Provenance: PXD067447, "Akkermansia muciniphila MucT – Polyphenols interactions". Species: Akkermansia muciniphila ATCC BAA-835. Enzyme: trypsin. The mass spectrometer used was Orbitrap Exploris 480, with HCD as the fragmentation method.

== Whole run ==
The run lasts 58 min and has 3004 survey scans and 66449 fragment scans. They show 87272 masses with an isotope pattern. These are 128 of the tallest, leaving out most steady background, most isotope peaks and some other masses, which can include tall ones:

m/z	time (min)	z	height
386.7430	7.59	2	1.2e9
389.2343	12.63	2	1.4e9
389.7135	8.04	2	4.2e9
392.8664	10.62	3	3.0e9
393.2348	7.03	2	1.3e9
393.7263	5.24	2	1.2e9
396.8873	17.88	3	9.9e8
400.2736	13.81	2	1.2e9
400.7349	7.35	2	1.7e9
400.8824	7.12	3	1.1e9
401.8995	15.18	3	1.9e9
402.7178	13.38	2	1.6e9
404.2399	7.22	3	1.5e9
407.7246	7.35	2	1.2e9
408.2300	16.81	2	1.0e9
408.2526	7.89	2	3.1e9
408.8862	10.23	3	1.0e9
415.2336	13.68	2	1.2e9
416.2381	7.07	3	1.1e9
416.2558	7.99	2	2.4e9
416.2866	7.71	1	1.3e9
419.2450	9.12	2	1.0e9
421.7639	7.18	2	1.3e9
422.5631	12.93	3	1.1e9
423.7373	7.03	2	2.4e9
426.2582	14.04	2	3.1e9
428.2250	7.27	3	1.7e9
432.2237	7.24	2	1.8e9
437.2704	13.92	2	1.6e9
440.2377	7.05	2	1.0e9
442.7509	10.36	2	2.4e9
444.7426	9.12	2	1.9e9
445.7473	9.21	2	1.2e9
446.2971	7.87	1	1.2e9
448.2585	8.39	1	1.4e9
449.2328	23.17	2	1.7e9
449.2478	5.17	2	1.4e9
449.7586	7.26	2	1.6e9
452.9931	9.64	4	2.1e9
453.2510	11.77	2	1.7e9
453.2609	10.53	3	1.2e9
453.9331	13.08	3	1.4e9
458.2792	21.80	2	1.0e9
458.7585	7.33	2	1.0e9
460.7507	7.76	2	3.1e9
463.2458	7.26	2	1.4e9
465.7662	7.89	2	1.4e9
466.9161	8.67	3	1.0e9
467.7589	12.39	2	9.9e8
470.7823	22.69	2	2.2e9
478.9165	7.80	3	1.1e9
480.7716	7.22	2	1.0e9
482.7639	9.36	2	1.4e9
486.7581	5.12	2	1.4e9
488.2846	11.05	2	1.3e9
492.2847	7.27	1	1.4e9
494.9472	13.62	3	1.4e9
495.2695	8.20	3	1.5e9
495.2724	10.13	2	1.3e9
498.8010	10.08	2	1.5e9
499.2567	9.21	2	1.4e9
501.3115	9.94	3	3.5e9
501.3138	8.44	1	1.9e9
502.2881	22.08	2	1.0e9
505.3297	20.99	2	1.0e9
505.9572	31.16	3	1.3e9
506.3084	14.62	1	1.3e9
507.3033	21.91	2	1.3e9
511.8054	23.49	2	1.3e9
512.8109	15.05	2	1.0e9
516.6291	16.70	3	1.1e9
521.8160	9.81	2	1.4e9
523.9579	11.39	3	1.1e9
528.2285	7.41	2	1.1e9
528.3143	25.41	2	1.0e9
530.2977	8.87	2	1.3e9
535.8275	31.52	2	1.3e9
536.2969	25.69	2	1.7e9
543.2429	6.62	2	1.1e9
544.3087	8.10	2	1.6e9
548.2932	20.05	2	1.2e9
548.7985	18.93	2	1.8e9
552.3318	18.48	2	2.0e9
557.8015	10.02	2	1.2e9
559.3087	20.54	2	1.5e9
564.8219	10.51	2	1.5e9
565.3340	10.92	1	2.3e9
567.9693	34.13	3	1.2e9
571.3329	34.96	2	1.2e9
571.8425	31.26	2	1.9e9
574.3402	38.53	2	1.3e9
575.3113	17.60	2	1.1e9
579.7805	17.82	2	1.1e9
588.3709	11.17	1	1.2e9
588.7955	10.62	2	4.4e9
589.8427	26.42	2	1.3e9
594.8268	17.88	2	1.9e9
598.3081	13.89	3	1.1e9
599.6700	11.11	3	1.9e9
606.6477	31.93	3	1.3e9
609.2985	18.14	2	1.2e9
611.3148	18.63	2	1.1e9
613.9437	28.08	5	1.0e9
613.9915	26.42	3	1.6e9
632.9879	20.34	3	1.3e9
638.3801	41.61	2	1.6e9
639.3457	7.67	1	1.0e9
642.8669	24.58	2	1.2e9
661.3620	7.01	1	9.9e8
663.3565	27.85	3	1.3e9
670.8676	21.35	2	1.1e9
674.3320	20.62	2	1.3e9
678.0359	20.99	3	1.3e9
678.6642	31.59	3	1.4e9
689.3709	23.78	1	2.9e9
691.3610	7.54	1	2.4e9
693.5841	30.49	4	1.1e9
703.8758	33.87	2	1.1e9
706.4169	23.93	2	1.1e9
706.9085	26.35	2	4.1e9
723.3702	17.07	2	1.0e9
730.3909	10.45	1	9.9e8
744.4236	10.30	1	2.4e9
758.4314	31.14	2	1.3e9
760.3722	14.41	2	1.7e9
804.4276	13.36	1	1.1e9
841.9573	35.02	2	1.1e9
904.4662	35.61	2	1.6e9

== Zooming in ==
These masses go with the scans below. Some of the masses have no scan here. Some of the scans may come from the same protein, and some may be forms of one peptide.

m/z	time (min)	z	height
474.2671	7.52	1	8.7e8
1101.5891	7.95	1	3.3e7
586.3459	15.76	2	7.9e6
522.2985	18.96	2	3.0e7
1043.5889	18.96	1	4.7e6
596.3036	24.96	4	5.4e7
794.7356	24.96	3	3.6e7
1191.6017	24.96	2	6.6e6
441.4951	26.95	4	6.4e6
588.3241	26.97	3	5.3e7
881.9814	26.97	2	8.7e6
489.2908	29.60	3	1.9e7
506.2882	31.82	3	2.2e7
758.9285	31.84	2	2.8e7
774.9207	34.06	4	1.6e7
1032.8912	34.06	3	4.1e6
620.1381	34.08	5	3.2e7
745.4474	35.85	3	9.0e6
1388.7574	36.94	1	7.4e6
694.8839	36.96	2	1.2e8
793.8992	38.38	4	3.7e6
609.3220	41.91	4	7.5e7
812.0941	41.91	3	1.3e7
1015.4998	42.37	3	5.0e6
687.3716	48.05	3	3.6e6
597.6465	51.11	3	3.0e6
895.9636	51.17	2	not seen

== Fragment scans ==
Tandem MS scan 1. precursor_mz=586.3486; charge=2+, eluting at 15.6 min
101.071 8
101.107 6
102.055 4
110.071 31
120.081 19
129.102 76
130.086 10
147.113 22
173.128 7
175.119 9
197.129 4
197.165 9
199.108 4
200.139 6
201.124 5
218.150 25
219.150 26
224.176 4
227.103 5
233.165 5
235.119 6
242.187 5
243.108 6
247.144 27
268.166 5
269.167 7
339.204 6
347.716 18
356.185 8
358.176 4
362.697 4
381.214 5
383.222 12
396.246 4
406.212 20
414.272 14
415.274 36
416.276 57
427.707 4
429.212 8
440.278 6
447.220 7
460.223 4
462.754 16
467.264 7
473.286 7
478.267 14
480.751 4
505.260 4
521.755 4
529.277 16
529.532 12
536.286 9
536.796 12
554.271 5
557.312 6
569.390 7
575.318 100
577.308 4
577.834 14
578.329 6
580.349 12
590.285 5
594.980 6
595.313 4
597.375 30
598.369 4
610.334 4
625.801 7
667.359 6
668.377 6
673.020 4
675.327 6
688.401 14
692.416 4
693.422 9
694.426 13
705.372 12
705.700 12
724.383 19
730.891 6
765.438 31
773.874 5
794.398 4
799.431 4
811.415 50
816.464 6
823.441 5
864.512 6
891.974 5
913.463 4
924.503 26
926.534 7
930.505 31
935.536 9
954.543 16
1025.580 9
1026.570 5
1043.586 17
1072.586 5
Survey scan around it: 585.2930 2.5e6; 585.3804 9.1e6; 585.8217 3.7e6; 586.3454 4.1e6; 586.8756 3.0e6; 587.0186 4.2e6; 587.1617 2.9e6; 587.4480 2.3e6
Best candidate: KLNQLPPYAK - 99%
Identified fragments: y5 at 575.318, y1-H2O at 129.102, y8 at 930.505, b5 at 597.375, y2 at 218.150, y1 at 147.113, b6++ at 347.716, y9 at 1043.586, b8 at 954.543, y6 at 688.401, p-NH3++ at 577.834, y4 at 478.267, b6 at 694.426, b5-NH3 at 580.349, y1-NH3 at 130.086, b9 at 1025.580, int(PPYA) at 429.212, Imm-Q at 101.071, b4-NH3 at 467.264, y2-H2O at 200.139, a1 at 101.107, y7 at 816.464, b3-NH3 at 339.204, y3 at 381.214, y9-NH3 at 1026.570, y2-NH3 at 201.124, b2 at 242.187, y7-NH3 at 799.431, b2-H2O at 224.176, b7++ at 396.246, int(PPY) at 358.176

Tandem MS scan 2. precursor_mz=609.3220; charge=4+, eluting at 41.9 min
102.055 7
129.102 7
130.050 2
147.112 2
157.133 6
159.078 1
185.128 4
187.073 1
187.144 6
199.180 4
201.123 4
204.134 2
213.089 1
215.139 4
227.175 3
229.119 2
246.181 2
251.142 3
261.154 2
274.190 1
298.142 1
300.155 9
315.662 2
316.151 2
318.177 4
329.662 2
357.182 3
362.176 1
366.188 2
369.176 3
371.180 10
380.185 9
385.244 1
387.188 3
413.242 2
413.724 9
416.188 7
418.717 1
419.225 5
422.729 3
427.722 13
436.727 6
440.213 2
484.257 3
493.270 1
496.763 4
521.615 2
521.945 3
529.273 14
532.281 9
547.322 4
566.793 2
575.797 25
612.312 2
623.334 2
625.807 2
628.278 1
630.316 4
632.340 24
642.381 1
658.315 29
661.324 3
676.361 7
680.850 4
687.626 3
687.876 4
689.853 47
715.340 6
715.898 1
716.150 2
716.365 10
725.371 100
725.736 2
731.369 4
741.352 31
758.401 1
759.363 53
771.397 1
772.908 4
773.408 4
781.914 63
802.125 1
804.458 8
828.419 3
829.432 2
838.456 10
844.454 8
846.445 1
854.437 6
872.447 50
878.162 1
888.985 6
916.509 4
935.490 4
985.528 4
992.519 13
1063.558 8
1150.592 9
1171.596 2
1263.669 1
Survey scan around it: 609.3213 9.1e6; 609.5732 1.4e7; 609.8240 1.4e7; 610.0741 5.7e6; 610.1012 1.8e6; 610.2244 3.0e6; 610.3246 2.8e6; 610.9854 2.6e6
Best candidate: SRGDLETLLADLSAGMKEKTGGGK - 99%
Identified fragments: y15++ at 725.371, y16++ at 781.914, b7 at 759.363, b8 at 872.447, y14++ at 689.853, b7-H2O at 741.352, b6 at 658.315, y12++ at 575.797, y13++ at 632.340, b5 at 529.273, y10 at 992.519, b8-H2O++ at 427.722, y15-H2O++ at 716.365, b7-H2O++ at 371.180, y17++ at 838.456, y12 at 1150.592, int(LAD) at 300.155, y11++ at 532.281, b7++ at 380.185, a8 at 844.454, y11 at 1063.558, y8 at 804.458, y7 at 676.361, Imm-E at 102.055, b4 at 416.188, y1-H2O at 129.102, int(TL-CO) at 187.144, b8++ at 436.727, int(LA-CO) at 157.133, y18++ at 888.985, b8-H2O at 854.437, y5 at 419.225, y16-H2O++ isotope at 773.408, a7 at 731.369, a6 at 630.316, y9 at 935.490, int(LS) at 201.123, y14-H2O++ at 680.850, int(LA) at 185.128, int(LL-CO) at 199.180, y6 at 547.322, y10++ at 496.763, y4 at 318.177, b9 at 985.528, int(TL) at 215.139, y16-H2O++ at 772.908, y16+++ isotope at 521.945, int(LL) at 227.175, int(ADLS) at 387.188, y13-H2O++ at 623.334, b11 at 1171.596, y12-H2O++ at 566.793, int(DL) at 229.119, y16+++ at 521.615, y3 at 261.154, y1 at 147.112, int(DLS) at 316.151, y2 at 204.134, int(LLAD) at 413.242, b6++ at 329.662, int(DLS-H2O) at 298.142, b9++ at 493.270, int(AD) at 187.073, int(SA) at 159.078, y13 at 1263.669

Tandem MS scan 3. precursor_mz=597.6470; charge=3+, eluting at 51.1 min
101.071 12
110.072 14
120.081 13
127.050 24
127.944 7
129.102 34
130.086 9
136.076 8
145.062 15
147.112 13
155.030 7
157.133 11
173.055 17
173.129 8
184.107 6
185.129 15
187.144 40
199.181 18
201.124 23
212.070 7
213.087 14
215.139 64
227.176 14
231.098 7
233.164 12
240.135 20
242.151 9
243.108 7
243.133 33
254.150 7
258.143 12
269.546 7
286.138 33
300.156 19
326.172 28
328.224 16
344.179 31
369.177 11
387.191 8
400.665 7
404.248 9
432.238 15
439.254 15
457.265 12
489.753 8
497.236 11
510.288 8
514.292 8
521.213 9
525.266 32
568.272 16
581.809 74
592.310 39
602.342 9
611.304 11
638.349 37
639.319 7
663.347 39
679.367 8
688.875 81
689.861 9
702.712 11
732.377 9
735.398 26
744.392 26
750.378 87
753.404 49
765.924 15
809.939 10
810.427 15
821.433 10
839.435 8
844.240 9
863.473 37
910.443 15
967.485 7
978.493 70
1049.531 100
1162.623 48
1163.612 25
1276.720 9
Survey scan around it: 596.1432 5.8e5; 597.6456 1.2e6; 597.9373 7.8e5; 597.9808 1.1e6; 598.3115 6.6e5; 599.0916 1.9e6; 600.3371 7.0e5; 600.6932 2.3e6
Best candidate: GDLETLLADLSAGMKEK - 99%
Identified fragments: y10 at 1049.531, y7 at 750.378, y13++ at 688.875, y11++ at 581.809, y9 at 978.493, int(TL) at 215.139, y14++ at 753.404, y11 at 1162.623, int(TL-CO) at 187.144, y5 at 592.310, y6 at 663.347, y8 at 863.473, y12++ at 638.349, y1-H2O at 129.102, int(LE) at 243.133, b3 at 286.138, y10++ at 525.266, int(LET) at 344.179, int(LET-H2O) at 326.172, y14-H2O++ at 744.392, int(LS) at 201.124, int(LAD) at 300.156, int(LL-CO) at 199.181, b2 at 173.055, int(TLL) at 328.224, y8++ at 432.238, a2 at 145.062, b9-H2O at 910.443, int(LA) at 185.129, int(ET-H2O) at 213.087, int(LL) at 227.176, y1 at 147.112, a3 at 258.143, int(LETL) at 457.265, b6-H2O at 611.304, int(LA-CO) at 157.133, y15++ at 809.939, y1-NH3 at 130.086, y7-H2O at 732.377, y3 at 404.248, int(LS-CO) at 173.129, y9++ at 489.753, int(ET) at 231.098

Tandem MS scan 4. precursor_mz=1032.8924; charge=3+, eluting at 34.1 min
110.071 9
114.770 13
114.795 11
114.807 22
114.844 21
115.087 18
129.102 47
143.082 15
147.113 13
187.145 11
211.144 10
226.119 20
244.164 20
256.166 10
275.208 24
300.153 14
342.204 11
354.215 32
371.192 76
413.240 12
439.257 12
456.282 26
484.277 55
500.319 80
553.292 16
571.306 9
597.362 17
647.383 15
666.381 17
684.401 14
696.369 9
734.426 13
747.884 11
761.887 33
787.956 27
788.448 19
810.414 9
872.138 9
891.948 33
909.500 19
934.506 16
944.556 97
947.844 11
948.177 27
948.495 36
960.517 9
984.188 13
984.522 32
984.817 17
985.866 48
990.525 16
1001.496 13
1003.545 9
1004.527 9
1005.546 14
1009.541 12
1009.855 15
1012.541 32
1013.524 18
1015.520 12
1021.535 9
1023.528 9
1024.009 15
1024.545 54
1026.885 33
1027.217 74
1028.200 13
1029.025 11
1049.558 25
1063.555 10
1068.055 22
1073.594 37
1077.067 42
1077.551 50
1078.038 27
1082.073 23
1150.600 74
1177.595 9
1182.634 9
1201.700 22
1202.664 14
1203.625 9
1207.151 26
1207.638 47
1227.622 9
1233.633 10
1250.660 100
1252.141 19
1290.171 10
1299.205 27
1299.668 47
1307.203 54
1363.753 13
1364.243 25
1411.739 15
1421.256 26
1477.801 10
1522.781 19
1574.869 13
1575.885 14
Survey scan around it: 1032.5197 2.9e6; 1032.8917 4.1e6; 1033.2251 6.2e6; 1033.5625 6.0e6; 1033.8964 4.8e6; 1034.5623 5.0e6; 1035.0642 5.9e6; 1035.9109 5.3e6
Best candidate: AALDLLSLHDERGMPYLKEPLSFPQKK - 99%
Identified fragments: y21++ at 1250.660, y8 at 944.556, y4 at 500.319, b4 at 371.192, p-NH3+++ at 1027.217, y19++ at 1150.600, b5 at 484.277, y22++ at 1307.203, y17++ at 1024.545, y1-H2O at 129.102, b19++ at 1077.067, y9 at 1073.594, b17++ at 948.495, b14++ at 761.887, b16++ at 891.948, p-H2O+++ at 1026.885, int(PQK) at 354.215, b18++ at 1012.541, y24+++ isotope at 948.177, y13++ at 787.956, y24++ at 1421.256, y20++ at 1207.151, a5 at 456.282, y23++ isotope at 1364.243, b10 at 1049.558, y2 at 275.208, y18++ at 1082.073, y10 at 1201.700, b19-H2O++ at 1068.055, int(PQ) at 226.119, b14 at 1522.781, a2 at 115.087, b7-H2O at 666.381, b6 at 597.362, b2 at 143.082, y5 at 647.383, b25++ at 1411.739, b7 at 684.401, y23++ at 1363.753, y6 at 734.426, y1 at 147.113, int(ALDL) at 413.240, y24+++ at 947.844, int(LDL) at 342.204, int(PL) at 211.144, b23-H2O++ at 1290.171, b3 at 256.166, y25++ at 1477.801, b13++ at 696.369, Imm-H at 110.071, b15++ at 810.414, b18-H2O++ at 1003.545

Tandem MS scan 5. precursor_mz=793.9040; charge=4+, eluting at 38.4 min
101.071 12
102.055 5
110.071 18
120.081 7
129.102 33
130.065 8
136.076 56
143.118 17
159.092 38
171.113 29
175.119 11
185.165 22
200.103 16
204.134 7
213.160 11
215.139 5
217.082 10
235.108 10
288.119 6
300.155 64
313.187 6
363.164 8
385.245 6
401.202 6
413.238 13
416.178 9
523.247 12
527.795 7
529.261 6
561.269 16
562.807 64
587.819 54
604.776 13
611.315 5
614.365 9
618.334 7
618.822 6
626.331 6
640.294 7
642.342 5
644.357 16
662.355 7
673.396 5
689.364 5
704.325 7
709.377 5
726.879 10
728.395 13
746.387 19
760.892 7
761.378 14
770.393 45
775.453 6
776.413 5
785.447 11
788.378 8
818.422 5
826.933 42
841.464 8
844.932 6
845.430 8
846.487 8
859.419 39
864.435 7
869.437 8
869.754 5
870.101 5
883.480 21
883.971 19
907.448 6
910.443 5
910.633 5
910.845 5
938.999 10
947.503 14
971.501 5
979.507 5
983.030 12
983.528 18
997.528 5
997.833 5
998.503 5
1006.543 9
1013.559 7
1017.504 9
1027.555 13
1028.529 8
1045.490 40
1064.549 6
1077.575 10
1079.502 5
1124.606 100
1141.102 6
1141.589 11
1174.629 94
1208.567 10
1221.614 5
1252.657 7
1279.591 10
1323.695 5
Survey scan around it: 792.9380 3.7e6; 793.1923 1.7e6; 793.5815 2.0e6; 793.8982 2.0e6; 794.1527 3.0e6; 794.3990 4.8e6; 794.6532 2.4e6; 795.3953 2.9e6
Best candidate: KLGSNNACAWYAQLISEAQPPQEQELRK - 99%
Identified fragments: y9 at 1124.606, y9++ at 562.807, Imm-Y at 136.076, y13++ at 770.393, y14++ at 826.933, b10 at 1045.490, b9 at 859.419, Imm-W at 159.092, y1-H2O at 129.102, int(LG) at 171.113, y15++ at 883.480, y17++ isotope at 983.528, int(LG-CO) at 143.118, int(AQ) at 200.103, y16++ at 947.503, y13-H2O++ at 761.378, y8 at 1027.555, b11++ at 604.776, Imm-Q at 101.071, b10++ at 523.247, y17++ at 983.030, int(SE) at 217.082, b11 at 1208.567, y12++ at 726.879, int(YA) at 235.108, y16-NH3++ at 938.999, b12 at 1279.591, int(SEAQ) at 416.178, b8 at 788.378, int(YAQ) at 363.164, y11++ at 662.355, b12++ at 640.294, b13++ at 704.325, y10 at 1252.657, y10-NH3++ at 618.334, int(AQL) at 313.187, int(SEA) at 288.119, int(ISEA) at 401.202, y18++ at 1064.549, y11 at 1323.695, y14-NH3++ at 818.422, Imm-E at 102.055, y5 at 673.396

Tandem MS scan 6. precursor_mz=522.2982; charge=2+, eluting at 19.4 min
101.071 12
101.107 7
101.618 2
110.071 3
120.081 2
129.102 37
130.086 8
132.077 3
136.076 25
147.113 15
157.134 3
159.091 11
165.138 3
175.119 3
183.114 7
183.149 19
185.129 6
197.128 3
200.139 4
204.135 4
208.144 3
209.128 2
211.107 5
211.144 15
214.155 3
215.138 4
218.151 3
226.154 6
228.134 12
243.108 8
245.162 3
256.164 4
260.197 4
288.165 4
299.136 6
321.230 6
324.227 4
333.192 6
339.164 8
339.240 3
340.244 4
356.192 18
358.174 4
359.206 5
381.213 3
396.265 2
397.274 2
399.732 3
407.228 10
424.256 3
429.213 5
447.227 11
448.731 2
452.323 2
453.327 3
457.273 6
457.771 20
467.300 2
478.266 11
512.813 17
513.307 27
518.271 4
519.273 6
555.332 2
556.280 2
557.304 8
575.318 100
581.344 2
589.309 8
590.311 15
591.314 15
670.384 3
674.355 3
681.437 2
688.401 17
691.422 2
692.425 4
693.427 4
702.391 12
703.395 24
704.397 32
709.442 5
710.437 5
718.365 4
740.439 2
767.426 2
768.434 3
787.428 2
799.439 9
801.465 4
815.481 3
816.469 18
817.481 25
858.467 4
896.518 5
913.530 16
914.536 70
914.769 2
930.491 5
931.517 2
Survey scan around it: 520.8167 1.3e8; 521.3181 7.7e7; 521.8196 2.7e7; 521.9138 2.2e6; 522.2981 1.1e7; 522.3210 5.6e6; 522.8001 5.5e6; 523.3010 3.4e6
Compared with scan 1, this peptide measures about 128.10 Da lighter. Shared peaks include that scan's y1, y2, y3, y4, y5 and y6.
Best candidate: LNQLPPYAK - 99%
Identified fragments: y5 at 575.318, y1-H2O at 129.102, Imm-Y at 136.076, b3 at 356.192, y6 at 688.401, y1 at 147.113, Imm-Q at 101.071, b2 at 228.134, y4 at 478.266, y7-NH3 at 799.439, b3-NH3 at 339.164, y1-NH3 at 130.086, Imm-K at 101.107, b2-NH3 at 211.107, int(PPYA) at 429.213, int(PPY) at 358.174, y5++ at 288.165, a2 at 200.139, y3 at 381.213, y2 at 218.151
Likely interfering peptide: KPIIAANWK [z=2] - b2 at 226.154, y2 at 333.192, b3 at 339.240, b4 at 452.323, y4 at 518.271, y5 at 589.309, y6 at 702.391, y7 at 815.481

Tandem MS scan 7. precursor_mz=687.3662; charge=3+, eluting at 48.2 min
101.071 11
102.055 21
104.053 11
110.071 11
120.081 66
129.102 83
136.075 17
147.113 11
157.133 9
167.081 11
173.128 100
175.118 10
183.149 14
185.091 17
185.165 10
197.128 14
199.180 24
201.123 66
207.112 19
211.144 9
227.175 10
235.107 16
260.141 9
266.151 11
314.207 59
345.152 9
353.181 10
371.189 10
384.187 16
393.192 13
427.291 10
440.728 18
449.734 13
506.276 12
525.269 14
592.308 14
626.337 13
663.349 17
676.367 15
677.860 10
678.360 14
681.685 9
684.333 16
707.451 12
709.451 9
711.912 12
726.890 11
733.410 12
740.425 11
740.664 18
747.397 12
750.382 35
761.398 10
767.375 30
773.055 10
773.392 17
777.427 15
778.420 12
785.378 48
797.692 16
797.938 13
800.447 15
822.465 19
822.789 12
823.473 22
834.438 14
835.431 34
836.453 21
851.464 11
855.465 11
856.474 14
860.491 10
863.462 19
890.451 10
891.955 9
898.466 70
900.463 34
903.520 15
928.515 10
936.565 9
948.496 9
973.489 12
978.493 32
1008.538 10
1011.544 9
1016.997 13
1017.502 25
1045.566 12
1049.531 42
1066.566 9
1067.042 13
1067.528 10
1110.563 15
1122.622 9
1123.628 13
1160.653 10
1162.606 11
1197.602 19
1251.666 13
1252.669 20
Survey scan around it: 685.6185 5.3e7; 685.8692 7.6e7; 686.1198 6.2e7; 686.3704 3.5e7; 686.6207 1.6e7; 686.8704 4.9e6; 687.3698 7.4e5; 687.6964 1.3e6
Best candidate: [Delta:H(2)C(2)]-SRGDLETLLADLSAGMKEK - 35%
Identified fragments: y1-H2O at 129.102, b8 at 898.466, b7 at 785.378, y10 at 1049.531, y7 at 750.382, y9 at 978.493, b7-H2O at 767.375, Imm-E at 102.055, b11 at 1197.602, y8 at 863.462, b8-H2O++ at 440.728, y6 at 663.349, b7-H2O++ at 384.187, b6 at 684.333, y5 at 592.308, y10++ at 525.269, b7++ at 393.192, b8++ at 449.734, b9++ at 506.276, y11 at 1162.606, Imm-M at 104.053, y1 at 147.113, p-NH3+++ at 681.685, b9 at 1011.544

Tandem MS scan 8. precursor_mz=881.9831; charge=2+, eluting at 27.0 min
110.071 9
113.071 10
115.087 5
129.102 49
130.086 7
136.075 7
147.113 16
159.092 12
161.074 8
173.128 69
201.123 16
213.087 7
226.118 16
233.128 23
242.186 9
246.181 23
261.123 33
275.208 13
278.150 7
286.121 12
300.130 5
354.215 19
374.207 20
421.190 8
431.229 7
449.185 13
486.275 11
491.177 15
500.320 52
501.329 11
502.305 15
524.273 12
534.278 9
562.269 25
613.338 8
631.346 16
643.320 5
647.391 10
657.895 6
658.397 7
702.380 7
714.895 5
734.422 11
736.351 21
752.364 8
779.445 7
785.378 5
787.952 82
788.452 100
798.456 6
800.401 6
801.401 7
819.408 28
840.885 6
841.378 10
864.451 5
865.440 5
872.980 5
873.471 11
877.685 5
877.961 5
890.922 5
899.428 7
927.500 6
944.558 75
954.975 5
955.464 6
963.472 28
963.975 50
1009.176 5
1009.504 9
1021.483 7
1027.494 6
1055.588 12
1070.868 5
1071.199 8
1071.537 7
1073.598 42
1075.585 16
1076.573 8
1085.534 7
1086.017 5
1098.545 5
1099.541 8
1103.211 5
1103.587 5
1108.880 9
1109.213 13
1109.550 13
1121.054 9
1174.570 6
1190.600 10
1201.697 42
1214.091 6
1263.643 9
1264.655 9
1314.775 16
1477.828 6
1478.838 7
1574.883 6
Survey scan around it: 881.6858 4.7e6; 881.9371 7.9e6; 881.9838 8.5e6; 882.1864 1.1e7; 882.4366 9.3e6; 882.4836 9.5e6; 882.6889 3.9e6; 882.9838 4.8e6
Against scan 4, this peptide measures about 1333.70 Da lighter. Shared peaks include that scan's y2, y4, y5, y6, y8, y9, y10 and y13++.
Best candidate: GMPYLKEPLSFPQKK - 99%
Identified fragments: y13++ isotope at 788.452, y13++ at 787.952, y8 at 944.558, y4 at 500.320, y1-H2O at 129.102, y10 at 1201.697, y9 at 1073.598, b7 at 819.408, b5 at 562.269, int(PYL) at 374.207, int(PQK) at 354.215, int(PYLKE) at 631.346, y11 at 1314.775, y1 at 147.113, int(PYLK) at 502.305, b4 at 449.185, y2 at 275.208, b3 at 286.121, y9-H2O at 1055.588, y6 at 734.422, p-NH3++ at 873.471, y5 at 647.391, b11 isotope at 1264.655, a5 at 534.278, b11 at 1263.643, a2 at 161.074, a4 at 421.190, b10-NH3 at 1099.541, y13-NH3++ at 779.445, y11++ isotope at 658.397, b7-H2O at 801.401, y12 isotope at 1478.838, b8-NH3 at 899.428, Imm-Y at 136.075, y1-NH3 at 130.086, y11++ at 657.895, y12 at 1477.828, y13 at 1574.883, p-H2O++ at 872.980
Likely interfering peptide: SLNGQWKFHWAKDPQSRPADFYKPDYDVK [z=4] - b2 at 201.123, y2 at 246.181, y4 at 524.273, y6 at 736.351, y7 at 864.451, b9 at 1098.545, y9 at 1174.570

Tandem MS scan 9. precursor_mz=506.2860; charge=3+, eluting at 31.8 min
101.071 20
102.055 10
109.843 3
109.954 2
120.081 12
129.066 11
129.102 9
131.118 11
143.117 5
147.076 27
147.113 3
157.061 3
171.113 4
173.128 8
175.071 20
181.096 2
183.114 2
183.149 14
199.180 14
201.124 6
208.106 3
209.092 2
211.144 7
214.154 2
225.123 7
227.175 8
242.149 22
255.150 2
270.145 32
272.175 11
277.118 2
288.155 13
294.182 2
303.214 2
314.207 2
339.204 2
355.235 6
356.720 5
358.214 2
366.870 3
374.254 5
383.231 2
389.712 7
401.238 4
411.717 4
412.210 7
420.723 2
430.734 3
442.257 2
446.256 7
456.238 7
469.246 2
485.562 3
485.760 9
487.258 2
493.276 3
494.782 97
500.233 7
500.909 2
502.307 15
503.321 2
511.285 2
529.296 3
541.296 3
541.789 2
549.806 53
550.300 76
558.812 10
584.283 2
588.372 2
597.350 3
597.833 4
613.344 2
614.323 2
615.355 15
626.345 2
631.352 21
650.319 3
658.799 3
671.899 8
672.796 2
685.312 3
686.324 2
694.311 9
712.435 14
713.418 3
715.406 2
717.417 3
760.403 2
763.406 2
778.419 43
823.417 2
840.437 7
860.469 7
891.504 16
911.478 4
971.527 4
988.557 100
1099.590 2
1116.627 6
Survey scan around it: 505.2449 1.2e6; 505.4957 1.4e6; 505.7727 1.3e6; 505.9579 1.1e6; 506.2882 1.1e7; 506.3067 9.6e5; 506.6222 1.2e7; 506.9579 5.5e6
Best candidate: SSLLQPLFEQARK - 99%
Identified fragments: y8 at 988.557, y8++ at 494.782, y9-NH3++ at 550.300, y9-H2O++ at 549.806, y6 at 778.419, b3-H2O at 270.145, a2 at 147.076, int(LQ) at 242.149, y5 at 631.352, Imm-Q at 101.071, b2 at 175.071, y7 at 891.504, y10++ at 615.355, y4 at 502.307, int(LL-CO) at 199.180, int(PL-CO) at 183.149, b3 at 288.155, Imm-F at 120.081, Imm-E at 102.055, y9++ at 558.812, y1-H2O at 129.102, int(LL) at 227.175, int(SL-CO) at 173.128, y11++ at 671.899, int(PL) at 211.144, y6++ at 389.712, y7++ at 446.256, int(SL) at 201.124, int(LLQ) at 355.235, y9 at 1116.627, y3 at 374.254, b4 at 401.238, y8-NH3 at 971.527, b2-H2O at 157.061, b5 at 529.296, y1 at 147.113, int(PLF) at 358.214, y9-NH3 at 1099.590, int(LQ-CO) at 214.154, y2 at 303.214, int(PLFE) at 487.258, int(LQP) at 339.204, y12++ at 715.406, int(FE) at 277.118, b5-H2O at 511.285, int(SLL) at 314.207, y5-NH3 at 614.323, b4-H2O at 383.231, y5-H2O at 613.344, b6 at 626.345, y6-H2O at 760.403, int(SL-H2O) at 183.114

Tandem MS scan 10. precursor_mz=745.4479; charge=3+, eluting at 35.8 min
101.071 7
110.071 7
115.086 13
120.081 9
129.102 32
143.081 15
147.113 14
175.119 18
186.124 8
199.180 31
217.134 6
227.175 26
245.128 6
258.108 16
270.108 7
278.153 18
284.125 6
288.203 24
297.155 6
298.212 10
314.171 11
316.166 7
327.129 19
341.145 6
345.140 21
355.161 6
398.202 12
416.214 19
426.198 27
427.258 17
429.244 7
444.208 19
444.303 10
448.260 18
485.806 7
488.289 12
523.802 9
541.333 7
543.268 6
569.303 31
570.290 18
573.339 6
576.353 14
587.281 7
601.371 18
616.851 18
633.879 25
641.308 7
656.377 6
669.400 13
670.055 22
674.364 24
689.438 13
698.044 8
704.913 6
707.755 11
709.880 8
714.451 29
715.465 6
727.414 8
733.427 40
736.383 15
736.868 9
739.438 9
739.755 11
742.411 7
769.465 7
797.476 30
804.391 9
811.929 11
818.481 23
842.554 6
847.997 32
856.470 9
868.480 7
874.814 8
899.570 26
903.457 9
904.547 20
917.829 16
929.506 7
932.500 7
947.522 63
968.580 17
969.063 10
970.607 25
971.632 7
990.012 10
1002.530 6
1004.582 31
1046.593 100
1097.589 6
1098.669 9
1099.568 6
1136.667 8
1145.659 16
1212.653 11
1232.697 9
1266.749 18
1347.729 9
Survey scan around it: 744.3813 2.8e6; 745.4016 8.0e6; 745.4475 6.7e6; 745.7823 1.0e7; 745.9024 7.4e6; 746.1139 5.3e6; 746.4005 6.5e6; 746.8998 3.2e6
Best candidate: LLAELTKGAAPAQAGKLLAELR - 99%
Identified fragments: y15++ at 733.427, y17++ at 847.997, a2 at 199.180, y20++ at 1004.582, y16++ at 797.476, y6 at 714.451, y8 at 899.570, b2 at 227.175, y9 at 970.607, y12++ at 633.879, y2 at 288.203, y20+++ at 670.055, y18++ at 904.547, y5 at 601.371, y12 at 1266.749, y1 at 175.119, b10 at 968.580, b4 at 427.258, y11-H2O++ at 576.353, y13++ at 669.400, y4 at 488.289, y21+++ at 707.755, int(LAE) at 314.171, y19++ at 969.063, b3 at 298.212, y10 at 1098.669, p-H2O+++ at 739.438, b12 at 1136.667, Imm-Q at 101.071, y9++ at 485.806, y14++ at 704.913, y7 at 842.554, int(PAQ) at 297.155

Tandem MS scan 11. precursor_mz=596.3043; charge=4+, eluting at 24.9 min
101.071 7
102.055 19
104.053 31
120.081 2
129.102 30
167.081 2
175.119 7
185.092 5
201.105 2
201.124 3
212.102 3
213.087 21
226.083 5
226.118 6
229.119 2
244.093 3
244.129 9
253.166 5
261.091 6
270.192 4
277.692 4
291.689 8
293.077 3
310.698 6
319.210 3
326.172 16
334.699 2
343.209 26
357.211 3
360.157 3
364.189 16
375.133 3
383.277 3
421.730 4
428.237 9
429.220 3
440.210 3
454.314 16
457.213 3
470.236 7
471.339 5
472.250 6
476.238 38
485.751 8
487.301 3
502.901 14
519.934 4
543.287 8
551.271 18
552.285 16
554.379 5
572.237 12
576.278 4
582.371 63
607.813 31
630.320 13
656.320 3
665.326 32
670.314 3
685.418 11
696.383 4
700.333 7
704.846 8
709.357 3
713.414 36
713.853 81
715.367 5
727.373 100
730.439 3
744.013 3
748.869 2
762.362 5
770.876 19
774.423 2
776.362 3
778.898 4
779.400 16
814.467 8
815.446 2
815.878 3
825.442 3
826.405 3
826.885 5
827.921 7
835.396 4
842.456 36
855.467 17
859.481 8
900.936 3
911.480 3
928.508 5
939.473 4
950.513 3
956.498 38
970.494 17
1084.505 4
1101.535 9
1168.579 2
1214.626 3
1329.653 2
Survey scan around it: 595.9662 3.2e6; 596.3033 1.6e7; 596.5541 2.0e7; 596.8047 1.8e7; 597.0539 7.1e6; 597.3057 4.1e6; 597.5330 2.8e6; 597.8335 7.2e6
Best candidate: LRLAQMENPDLMDKPSAEPAR - 99%
Identified fragments: y7 at 727.373, y13++ at 713.853, b5 at 582.371, y13+++ at 476.238, b8 at 956.498, b7 at 842.456, b6 at 713.414, y12++ at 665.326, Imm-M at 104.053, y11++ at 607.813, y3 at 343.209, int(PD) at 213.087, Imm-E at 102.055, y14++ at 770.876, y10++ at 551.271, y8 at 855.467, y9 at 970.494, int(PDL) at 326.172, y7++ at 364.189, b4 at 454.314, y6 at 630.320, int(PDLMD) at 572.237, a6 at 685.418, int(DK) at 244.129, y10 at 1101.535, y8++ at 428.237, y13-H2O++ at 704.846, b5++ at 291.689, y5 at 543.287, y9++ at 485.751, y1 at 175.119, int(PDLMDK) at 700.333, b8-NH3++ at 470.236, Imm-Q at 101.071, int(ME) at 261.091, y4 at 472.250, a8 at 928.508, y14-NH3++ at 762.362, a5 at 554.379, b2-NH3 at 253.166, int(PS) at 185.092, y15-NH3++ at 826.885, int(EN-H2O) at 226.083, b10-NH3++ at 576.278, y15++ at 835.396, b8-NH3 at 939.473, b2 at 270.192, b7++ at 421.730, b6-NH3 at 696.383, y10-NH3 at 1084.505, int(PDLM) at 457.213, int(EN) at 244.093, y7-H2O at 709.357, int(DLM) at 360.157, int(MEN) at 375.133, int(NP) at 212.102, b6++ at 357.211, y12-H2O++ at 656.320, b3 at 383.277, y11 at 1214.626, int(DL-CO) at 201.124, int(DL) at 229.119, b10 at 1168.579, int(PS-H2O) at 167.081, y12 at 1329.653

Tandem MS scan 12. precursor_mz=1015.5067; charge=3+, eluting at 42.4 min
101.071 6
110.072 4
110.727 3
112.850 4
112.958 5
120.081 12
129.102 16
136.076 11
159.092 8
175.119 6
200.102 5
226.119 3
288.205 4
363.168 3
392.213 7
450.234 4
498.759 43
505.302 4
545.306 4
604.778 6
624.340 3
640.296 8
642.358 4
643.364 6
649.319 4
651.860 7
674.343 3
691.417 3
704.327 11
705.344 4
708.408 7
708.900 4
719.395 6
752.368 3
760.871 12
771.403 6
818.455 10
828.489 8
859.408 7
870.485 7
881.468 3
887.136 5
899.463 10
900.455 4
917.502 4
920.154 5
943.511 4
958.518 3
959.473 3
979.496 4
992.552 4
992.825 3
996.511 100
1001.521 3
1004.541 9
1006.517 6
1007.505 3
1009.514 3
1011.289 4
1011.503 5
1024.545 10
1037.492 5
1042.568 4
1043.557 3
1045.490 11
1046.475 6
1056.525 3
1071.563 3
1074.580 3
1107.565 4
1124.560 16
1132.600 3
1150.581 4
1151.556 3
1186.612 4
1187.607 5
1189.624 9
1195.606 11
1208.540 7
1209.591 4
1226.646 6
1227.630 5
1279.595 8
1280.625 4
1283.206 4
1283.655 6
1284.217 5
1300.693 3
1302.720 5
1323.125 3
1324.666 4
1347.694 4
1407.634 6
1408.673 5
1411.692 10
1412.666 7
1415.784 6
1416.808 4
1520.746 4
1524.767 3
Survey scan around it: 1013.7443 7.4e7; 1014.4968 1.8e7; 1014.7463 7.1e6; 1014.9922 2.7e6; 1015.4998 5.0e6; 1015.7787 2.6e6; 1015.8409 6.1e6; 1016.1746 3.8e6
Compared with scan 5, this peptide measures about 128.09 Da lighter. Shared peaks include scan 5's b9, b10, b11++, b12, b12++ and b13++. Shifted by that mass, divided by the ion's charge: that scan's y5 to 545.306 (y4 here), y8 to 899.463 (y7 here), y9 to 996.511 (y8 here), y9++ to 498.759 (y8++ here), y10 to 1124.560 (y9 here).
Best candidate: KLGSNNACAWYAQLISEAQPPQEQELR - 99%
Identified fragments: y8 at 996.511, y8++ at 498.759, y9 at 1124.560, b14++ at 760.871, b13++ at 704.327, Imm-Y at 136.076, b10 at 1045.490, y10 at 1195.606, y7 at 899.463, y12 at 1411.692, Imm-W at 159.092, b12++ at 640.296, b12 at 1279.595, b11 at 1208.540, b9 at 859.408, b11++ at 604.778, Imm-Q at 101.071, b13 at 1407.634, y1 at 175.119, int(AQ) at 200.102, b14 at 1520.746, y8-NH3 at 979.496, y7++ at 450.234, y4 at 545.306, y2 at 288.205, y11 at 1324.666, b14-NH3++ at 752.368, y5 at 674.343, p-H2O+++ at 1009.514, int(YAQ) at 363.168, int(QP) at 226.119, y13 at 1524.767
Likely interfering peptide: LLKEFRVEASELPAEGAKDPGVDLFSAGQWVDVIGTSK [z=4] - y4 at 392.213, y5 at 505.302, y7 at 719.395, y9 at 1004.541, y10 at 1132.600, y11 at 1189.624, y13 at 1347.694, b12 at 1415.784

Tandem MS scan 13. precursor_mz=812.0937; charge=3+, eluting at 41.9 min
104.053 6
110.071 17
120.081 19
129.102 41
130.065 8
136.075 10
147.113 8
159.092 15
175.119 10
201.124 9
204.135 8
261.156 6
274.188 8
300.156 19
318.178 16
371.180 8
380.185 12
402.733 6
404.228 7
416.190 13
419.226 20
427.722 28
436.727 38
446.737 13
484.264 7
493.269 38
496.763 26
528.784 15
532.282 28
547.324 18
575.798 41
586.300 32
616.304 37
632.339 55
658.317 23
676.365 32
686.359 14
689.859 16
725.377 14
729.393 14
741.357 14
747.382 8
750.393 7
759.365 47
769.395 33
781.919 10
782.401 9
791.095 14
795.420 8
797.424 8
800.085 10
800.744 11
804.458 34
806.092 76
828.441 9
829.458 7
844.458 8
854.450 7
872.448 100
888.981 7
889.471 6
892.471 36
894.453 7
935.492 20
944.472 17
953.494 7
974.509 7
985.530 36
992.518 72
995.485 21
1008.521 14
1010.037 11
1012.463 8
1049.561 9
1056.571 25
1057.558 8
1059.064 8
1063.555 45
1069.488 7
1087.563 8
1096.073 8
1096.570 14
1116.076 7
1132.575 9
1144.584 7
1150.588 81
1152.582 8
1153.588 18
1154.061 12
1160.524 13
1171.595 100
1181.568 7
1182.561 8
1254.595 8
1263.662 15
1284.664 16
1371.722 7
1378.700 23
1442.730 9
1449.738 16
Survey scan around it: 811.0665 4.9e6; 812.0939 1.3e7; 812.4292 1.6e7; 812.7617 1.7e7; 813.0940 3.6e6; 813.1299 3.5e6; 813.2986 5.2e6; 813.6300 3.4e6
Same neutral mass as scan 2, at another charge and at about the same time. The peaks in common include scan 2's y12, y12++, y13, y13++, y14++, y15++, y16++ and y18++.
Best candidate: SRGDLETLLADLSAGMKEKTGGGK - 99%
Identified fragments: b11 at 1171.595, b8 at 872.448, y12 at 1150.588, p-H2O+++ at 806.092, y10 at 992.518, y13++ at 632.339, b7 at 759.365, y11 at 1063.555, y1-H2O at 129.102, y12++ at 575.798, b8++ at 436.727, b9++ at 493.269, b9 at 985.530, y8 at 804.458, y7 at 676.365, b11++ at 586.300, b8-H2O++ at 427.722, y11++ at 532.282, y10++ at 496.763, b10 at 1056.571, b6 at 658.317, y14 at 1378.700, y9 at 935.492, y5 at 419.226, int(LAD) at 300.156, y6 at 547.324, b11-H2O at 1153.588, b18++ at 944.472, y4 at 318.178, y14++ at 689.859, b12 at 1284.664, y15 at 1449.738, y13 at 1263.662, b10++ at 528.784, b7-H2O at 741.357, y15++ at 725.377, b19++ at 1008.521, y22++ isotope at 1096.570, b13++ at 686.359, b4 at 416.190, b7++ at 380.185, y20++ at 1010.037, y16++ at 781.919, b14 at 1442.730, int(LS) at 201.124, y12-H2O at 1132.575, b7-H2O++ at 371.180, a8 at 844.458, y1 at 147.113, y22++ at 1096.073, b20++ at 1059.064, b21++ at 1087.563, y2 at 204.135, b23++ at 1144.584, b22++ at 1116.076, b9-H2O++ at 484.264, b13 at 1371.722, b15++ at 750.393, y17-H2O++ at 829.458, y18++ at 888.981, y19++ at 953.494, y10-H2O at 974.509, y8++ at 402.733, Imm-M at 104.053, y3 at 261.156

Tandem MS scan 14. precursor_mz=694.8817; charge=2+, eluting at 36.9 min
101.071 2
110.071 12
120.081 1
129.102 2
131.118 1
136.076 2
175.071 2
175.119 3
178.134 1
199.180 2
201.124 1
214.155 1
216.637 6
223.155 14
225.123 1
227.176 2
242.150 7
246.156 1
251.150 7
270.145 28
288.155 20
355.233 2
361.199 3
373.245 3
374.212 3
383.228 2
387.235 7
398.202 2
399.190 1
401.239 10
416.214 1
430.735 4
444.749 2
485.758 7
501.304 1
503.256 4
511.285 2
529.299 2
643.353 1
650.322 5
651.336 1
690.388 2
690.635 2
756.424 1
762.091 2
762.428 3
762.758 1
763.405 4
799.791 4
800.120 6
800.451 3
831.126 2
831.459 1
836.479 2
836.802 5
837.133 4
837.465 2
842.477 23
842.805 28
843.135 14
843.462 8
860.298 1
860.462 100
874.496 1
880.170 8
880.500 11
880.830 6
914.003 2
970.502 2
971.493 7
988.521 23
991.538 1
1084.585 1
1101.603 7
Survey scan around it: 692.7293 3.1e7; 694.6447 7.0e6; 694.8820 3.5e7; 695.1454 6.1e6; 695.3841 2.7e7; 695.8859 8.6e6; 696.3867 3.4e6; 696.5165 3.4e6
Compared with scan 9, this peptide measures about 128.09 Da lighter. Shared peaks include scan 9's b2, b3, b4 and b5. Shifted by that mass: scan 9's y4 to 374.212 (y3 here), y5 to 503.256 (y4 here), y6 to 650.322 (y5 here), y7 to 763.405 (y6 here), y8 to 860.462 (y7 here).
Best candidate: SSLLQPLFEQAR - 99%
Identified fragments: y7 at 860.462, b3-H2O at 270.145, y8 at 988.521, b3 at 288.155, b4 at 401.239, y9 at 1101.603, y8-NH3 at 971.493, y8-H2O++ at 485.758, int(LQ) at 242.150, y5 at 650.322, y7++ at 430.735, y6 at 763.405, y4 at 503.256, y1 at 175.119, y3 at 374.212, a4 at 373.245, int(LL-CO) at 199.180, int(LL) at 227.176, int(LLQ) at 355.233, Imm-Q at 101.071, b2 at 175.071, y8-H2O at 970.502, b5-H2O at 511.285, b5 at 529.299, b4-H2O at 383.228, a5 at 501.304, Imm-F at 120.081, int(SL) at 201.124, y2 at 246.156, y9-NH3 at 1084.585, int(LQ-CO) at 214.155

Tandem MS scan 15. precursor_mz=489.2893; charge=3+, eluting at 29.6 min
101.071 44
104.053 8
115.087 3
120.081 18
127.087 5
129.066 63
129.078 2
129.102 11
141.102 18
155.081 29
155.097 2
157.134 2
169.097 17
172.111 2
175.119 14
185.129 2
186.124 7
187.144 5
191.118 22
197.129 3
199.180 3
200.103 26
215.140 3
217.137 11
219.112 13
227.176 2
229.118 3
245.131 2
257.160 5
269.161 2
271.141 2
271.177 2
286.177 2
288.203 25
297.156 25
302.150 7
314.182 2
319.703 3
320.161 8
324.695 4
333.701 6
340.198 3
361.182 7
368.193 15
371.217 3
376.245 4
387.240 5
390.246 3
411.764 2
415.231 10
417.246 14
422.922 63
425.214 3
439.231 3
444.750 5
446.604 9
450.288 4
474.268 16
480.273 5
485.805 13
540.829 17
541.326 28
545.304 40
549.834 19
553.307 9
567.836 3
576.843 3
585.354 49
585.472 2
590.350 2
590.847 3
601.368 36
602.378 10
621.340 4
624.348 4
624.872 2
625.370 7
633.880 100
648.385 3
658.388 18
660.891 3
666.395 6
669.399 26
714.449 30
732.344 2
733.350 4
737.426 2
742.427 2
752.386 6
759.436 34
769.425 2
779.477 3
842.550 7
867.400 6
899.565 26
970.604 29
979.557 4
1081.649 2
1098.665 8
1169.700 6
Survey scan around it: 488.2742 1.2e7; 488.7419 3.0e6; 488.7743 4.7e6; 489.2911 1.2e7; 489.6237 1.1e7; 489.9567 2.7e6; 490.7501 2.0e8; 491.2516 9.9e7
Against scan 10, this peptide measures about 768.48 Da lighter. Recurring here: scan 10's y6, y7, y8, y9, y9++, y10, y12++ and y13++. Shifted by that mass: scan 10's b10 to 200.103 (b3 here), b12 to 368.193 (b5 here).
Best candidate: GAAPAQAGKLLAELR - 99%
Identified fragments: y12++ at 633.880, b2 at 129.066, y12+++ at 422.922, y11++ at 585.354, a2 at 101.071, y5 at 601.368, y6 at 714.449, y9 at 970.604, y10-NH3++ at 541.326, y8 at 899.565, y13++ at 669.399, b3 at 200.103, y2 at 288.203, b4 at 297.156, y10++ at 549.834, int(AP-CO) at 141.102, int(AP) at 169.097, y10-H2O++ at 540.829, b5 at 368.193, y3 at 417.246, y1 at 175.119, y9++ at 485.805, int(PAQAGK) at 553.307, y13+++ at 446.604, y10 at 1098.665, y12-NH3++ at 625.370, y7 at 842.550, int(GK) at 186.124, y11 at 1169.700, int(AGK) at 257.160, y8++ at 450.288, y13-NH3++ at 660.891, int(LL-CO) at 199.180, int(PAQAG) at 425.214, a5 at 340.198, y11-NH3++ at 576.843, int(AQA) at 271.141, a4 at 269.161, y2-NH3 at 271.177, int(LL) at 227.176, int(LA-CO) at 157.134, int(LA) at 185.129, y12-H2O++ at 624.872
Likely interfering peptide: AFTLALADR [z=2] - b2 at 219.112, b3 at 320.161, y3 at 361.182, y4 at 474.268, y5 at 545.304, y6 at 658.388, y7 at 759.436

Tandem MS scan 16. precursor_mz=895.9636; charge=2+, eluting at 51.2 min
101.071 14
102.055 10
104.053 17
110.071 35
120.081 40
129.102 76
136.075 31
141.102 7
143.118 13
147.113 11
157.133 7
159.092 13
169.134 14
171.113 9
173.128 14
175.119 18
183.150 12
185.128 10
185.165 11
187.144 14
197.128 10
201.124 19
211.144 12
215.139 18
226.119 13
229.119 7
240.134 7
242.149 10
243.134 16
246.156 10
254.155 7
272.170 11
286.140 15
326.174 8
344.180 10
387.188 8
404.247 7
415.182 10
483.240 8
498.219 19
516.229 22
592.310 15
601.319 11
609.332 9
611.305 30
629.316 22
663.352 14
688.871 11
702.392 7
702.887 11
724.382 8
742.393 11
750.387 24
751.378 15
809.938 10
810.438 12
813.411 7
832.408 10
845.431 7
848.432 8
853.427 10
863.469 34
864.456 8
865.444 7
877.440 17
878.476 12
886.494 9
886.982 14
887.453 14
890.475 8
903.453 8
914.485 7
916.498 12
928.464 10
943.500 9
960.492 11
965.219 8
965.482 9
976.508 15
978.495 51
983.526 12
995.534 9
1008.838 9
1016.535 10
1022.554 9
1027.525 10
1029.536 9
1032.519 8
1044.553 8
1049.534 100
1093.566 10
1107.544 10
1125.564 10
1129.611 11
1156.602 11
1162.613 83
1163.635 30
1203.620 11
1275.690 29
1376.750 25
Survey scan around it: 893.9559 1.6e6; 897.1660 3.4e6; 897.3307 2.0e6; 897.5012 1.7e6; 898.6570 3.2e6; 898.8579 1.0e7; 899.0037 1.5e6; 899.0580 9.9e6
The same neutral mass as scan 3, in a different charge state and at about the same time. The peaks in common include that scan's y6, y7, y8, y9, y10, y11, y13++ and y15++.
Best candidate: GDLETLLADLSAGMKEK - 99%
Identified fragments: y10 at 1049.534, y11 at 1162.613, y1-H2O at 129.102, y9 at 978.495, y8 at 863.469, b6-H2O at 611.305, y12 at 1275.690, y13 at 1376.750, y7 at 750.387, b6 at 629.316, b5 at 516.229, b5-H2O at 498.219, Imm-M at 104.053, b3 at 286.140, y5 at 592.310, y6 at 663.352, p-NH3++ at 887.453, y15++ isotope at 810.438, a6 at 601.319, y1 at 147.113, b7 at 742.393, y9-H2O at 960.492, y13++ at 688.871, b4 at 415.182, Imm-E at 102.055, b9 at 928.464, int(LET) at 344.180, y15++ at 809.938, y10-NH3 at 1032.519, b7-H2O at 724.382, a4 at 387.188, y3 at 404.247

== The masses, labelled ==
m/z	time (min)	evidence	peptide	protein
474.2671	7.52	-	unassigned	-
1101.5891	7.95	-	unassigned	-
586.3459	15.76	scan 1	KLNQLPPYAK	Sel1 domain protein repeat-containing protein (B2UPU2)
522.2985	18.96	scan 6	LNQLPPYAK	Sel1 domain protein repeat-containing protein (B2UPU2)
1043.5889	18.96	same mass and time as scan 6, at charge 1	LNQLPPYAK	Sel1 domain protein repeat-containing protein (B2UPU2)
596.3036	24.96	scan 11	LRLAQMENPDLMDKPSAEPAR	Sel1 domain protein repeat-containing protein (B2UPU2)
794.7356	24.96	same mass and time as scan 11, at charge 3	LRLAQMENPDLMDKPSAEPAR	Sel1 domain protein repeat-containing protein (B2UPU2)
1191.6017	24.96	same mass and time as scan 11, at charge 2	LRLAQMENPDLMDKPSAEPAR	Sel1 domain protein repeat-containing protein (B2UPU2)
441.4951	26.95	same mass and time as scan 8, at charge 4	GMPYLKEPLSFPQKK	Sel1 domain protein repeat-containing protein (B2UPU2)
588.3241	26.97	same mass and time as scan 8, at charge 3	GMPYLKEPLSFPQKK	Sel1 domain protein repeat-containing protein (B2UPU2)
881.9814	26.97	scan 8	GMPYLKEPLSFPQKK	Sel1 domain protein repeat-containing protein (B2UPU2)
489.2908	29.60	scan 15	GAAPAQAGKLLAELR	Sel1 domain protein repeat-containing protein (B2UPU2)
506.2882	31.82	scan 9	SSLLQPLFEQARK	Sel1 domain protein repeat-containing protein (B2UPU2)
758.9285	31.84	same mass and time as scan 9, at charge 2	SSLLQPLFEQARK	Sel1 domain protein repeat-containing protein (B2UPU2)
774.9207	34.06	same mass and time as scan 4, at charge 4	AALDLLSLHDERGMPYLKEPLSFPQKK	Sel1 domain protein repeat-containing protein (B2UPU2)
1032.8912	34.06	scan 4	AALDLLSLHDERGMPYLKEPLSFPQKK	Sel1 domain protein repeat-containing protein (B2UPU2)
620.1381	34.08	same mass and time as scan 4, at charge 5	AALDLLSLHDERGMPYLKEPLSFPQKK	Sel1 domain protein repeat-containing protein (B2UPU2)
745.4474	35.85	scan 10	LLAELTKGAAPAQAGKLLAELR	Sel1 domain protein repeat-containing protein (B2UPU2)
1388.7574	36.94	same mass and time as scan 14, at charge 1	SSLLQPLFEQAR	Sel1 domain protein repeat-containing protein (B2UPU2)
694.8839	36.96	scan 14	SSLLQPLFEQAR	Sel1 domain protein repeat-containing protein (B2UPU2)
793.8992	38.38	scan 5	KLGSNNACAWYAQLISEAQPPQEQELRK	Sel1 domain protein repeat-containing protein (B2UPU2)
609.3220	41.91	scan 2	SRGDLETLLADLSAGMKEKTGGGK	Sel1 domain protein repeat-containing protein (B2UPU2)
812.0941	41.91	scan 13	SRGDLETLLADLSAGMKEKTGGGK	Sel1 domain protein repeat-containing protein (B2UPU2)
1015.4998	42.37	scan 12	KLGSNNACAWYAQLISEAQPPQEQELR	Sel1 domain protein repeat-containing protein (B2UPU2)
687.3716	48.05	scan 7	[Delta:H(2)C(2)]-SRGDLETLLADLSAGMKEK (only a guess)	Sel1 domain protein repeat-containing protein (B2UPU2), if the peptide is right
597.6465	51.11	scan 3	GDLETLLADLSAGMKEK	Sel1 domain protein repeat-containing protein (B2UPU2)
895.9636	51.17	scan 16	GDLETLLADLSAGMKEK	Sel1 domain protein repeat-containing protein (B2UPU2)

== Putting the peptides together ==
- Scans 1, 2, 3, 4, 5, 6, 8, 9, 10, 11, 12, 13, 14, 15 and 16: 13 peptides of Sel1 domain protein repeat-containing protein (Amuc_2163, B2UPU2). These scans cover residues 258-379 and 441-461 of its 920 residues. Scan 7 may belong here too.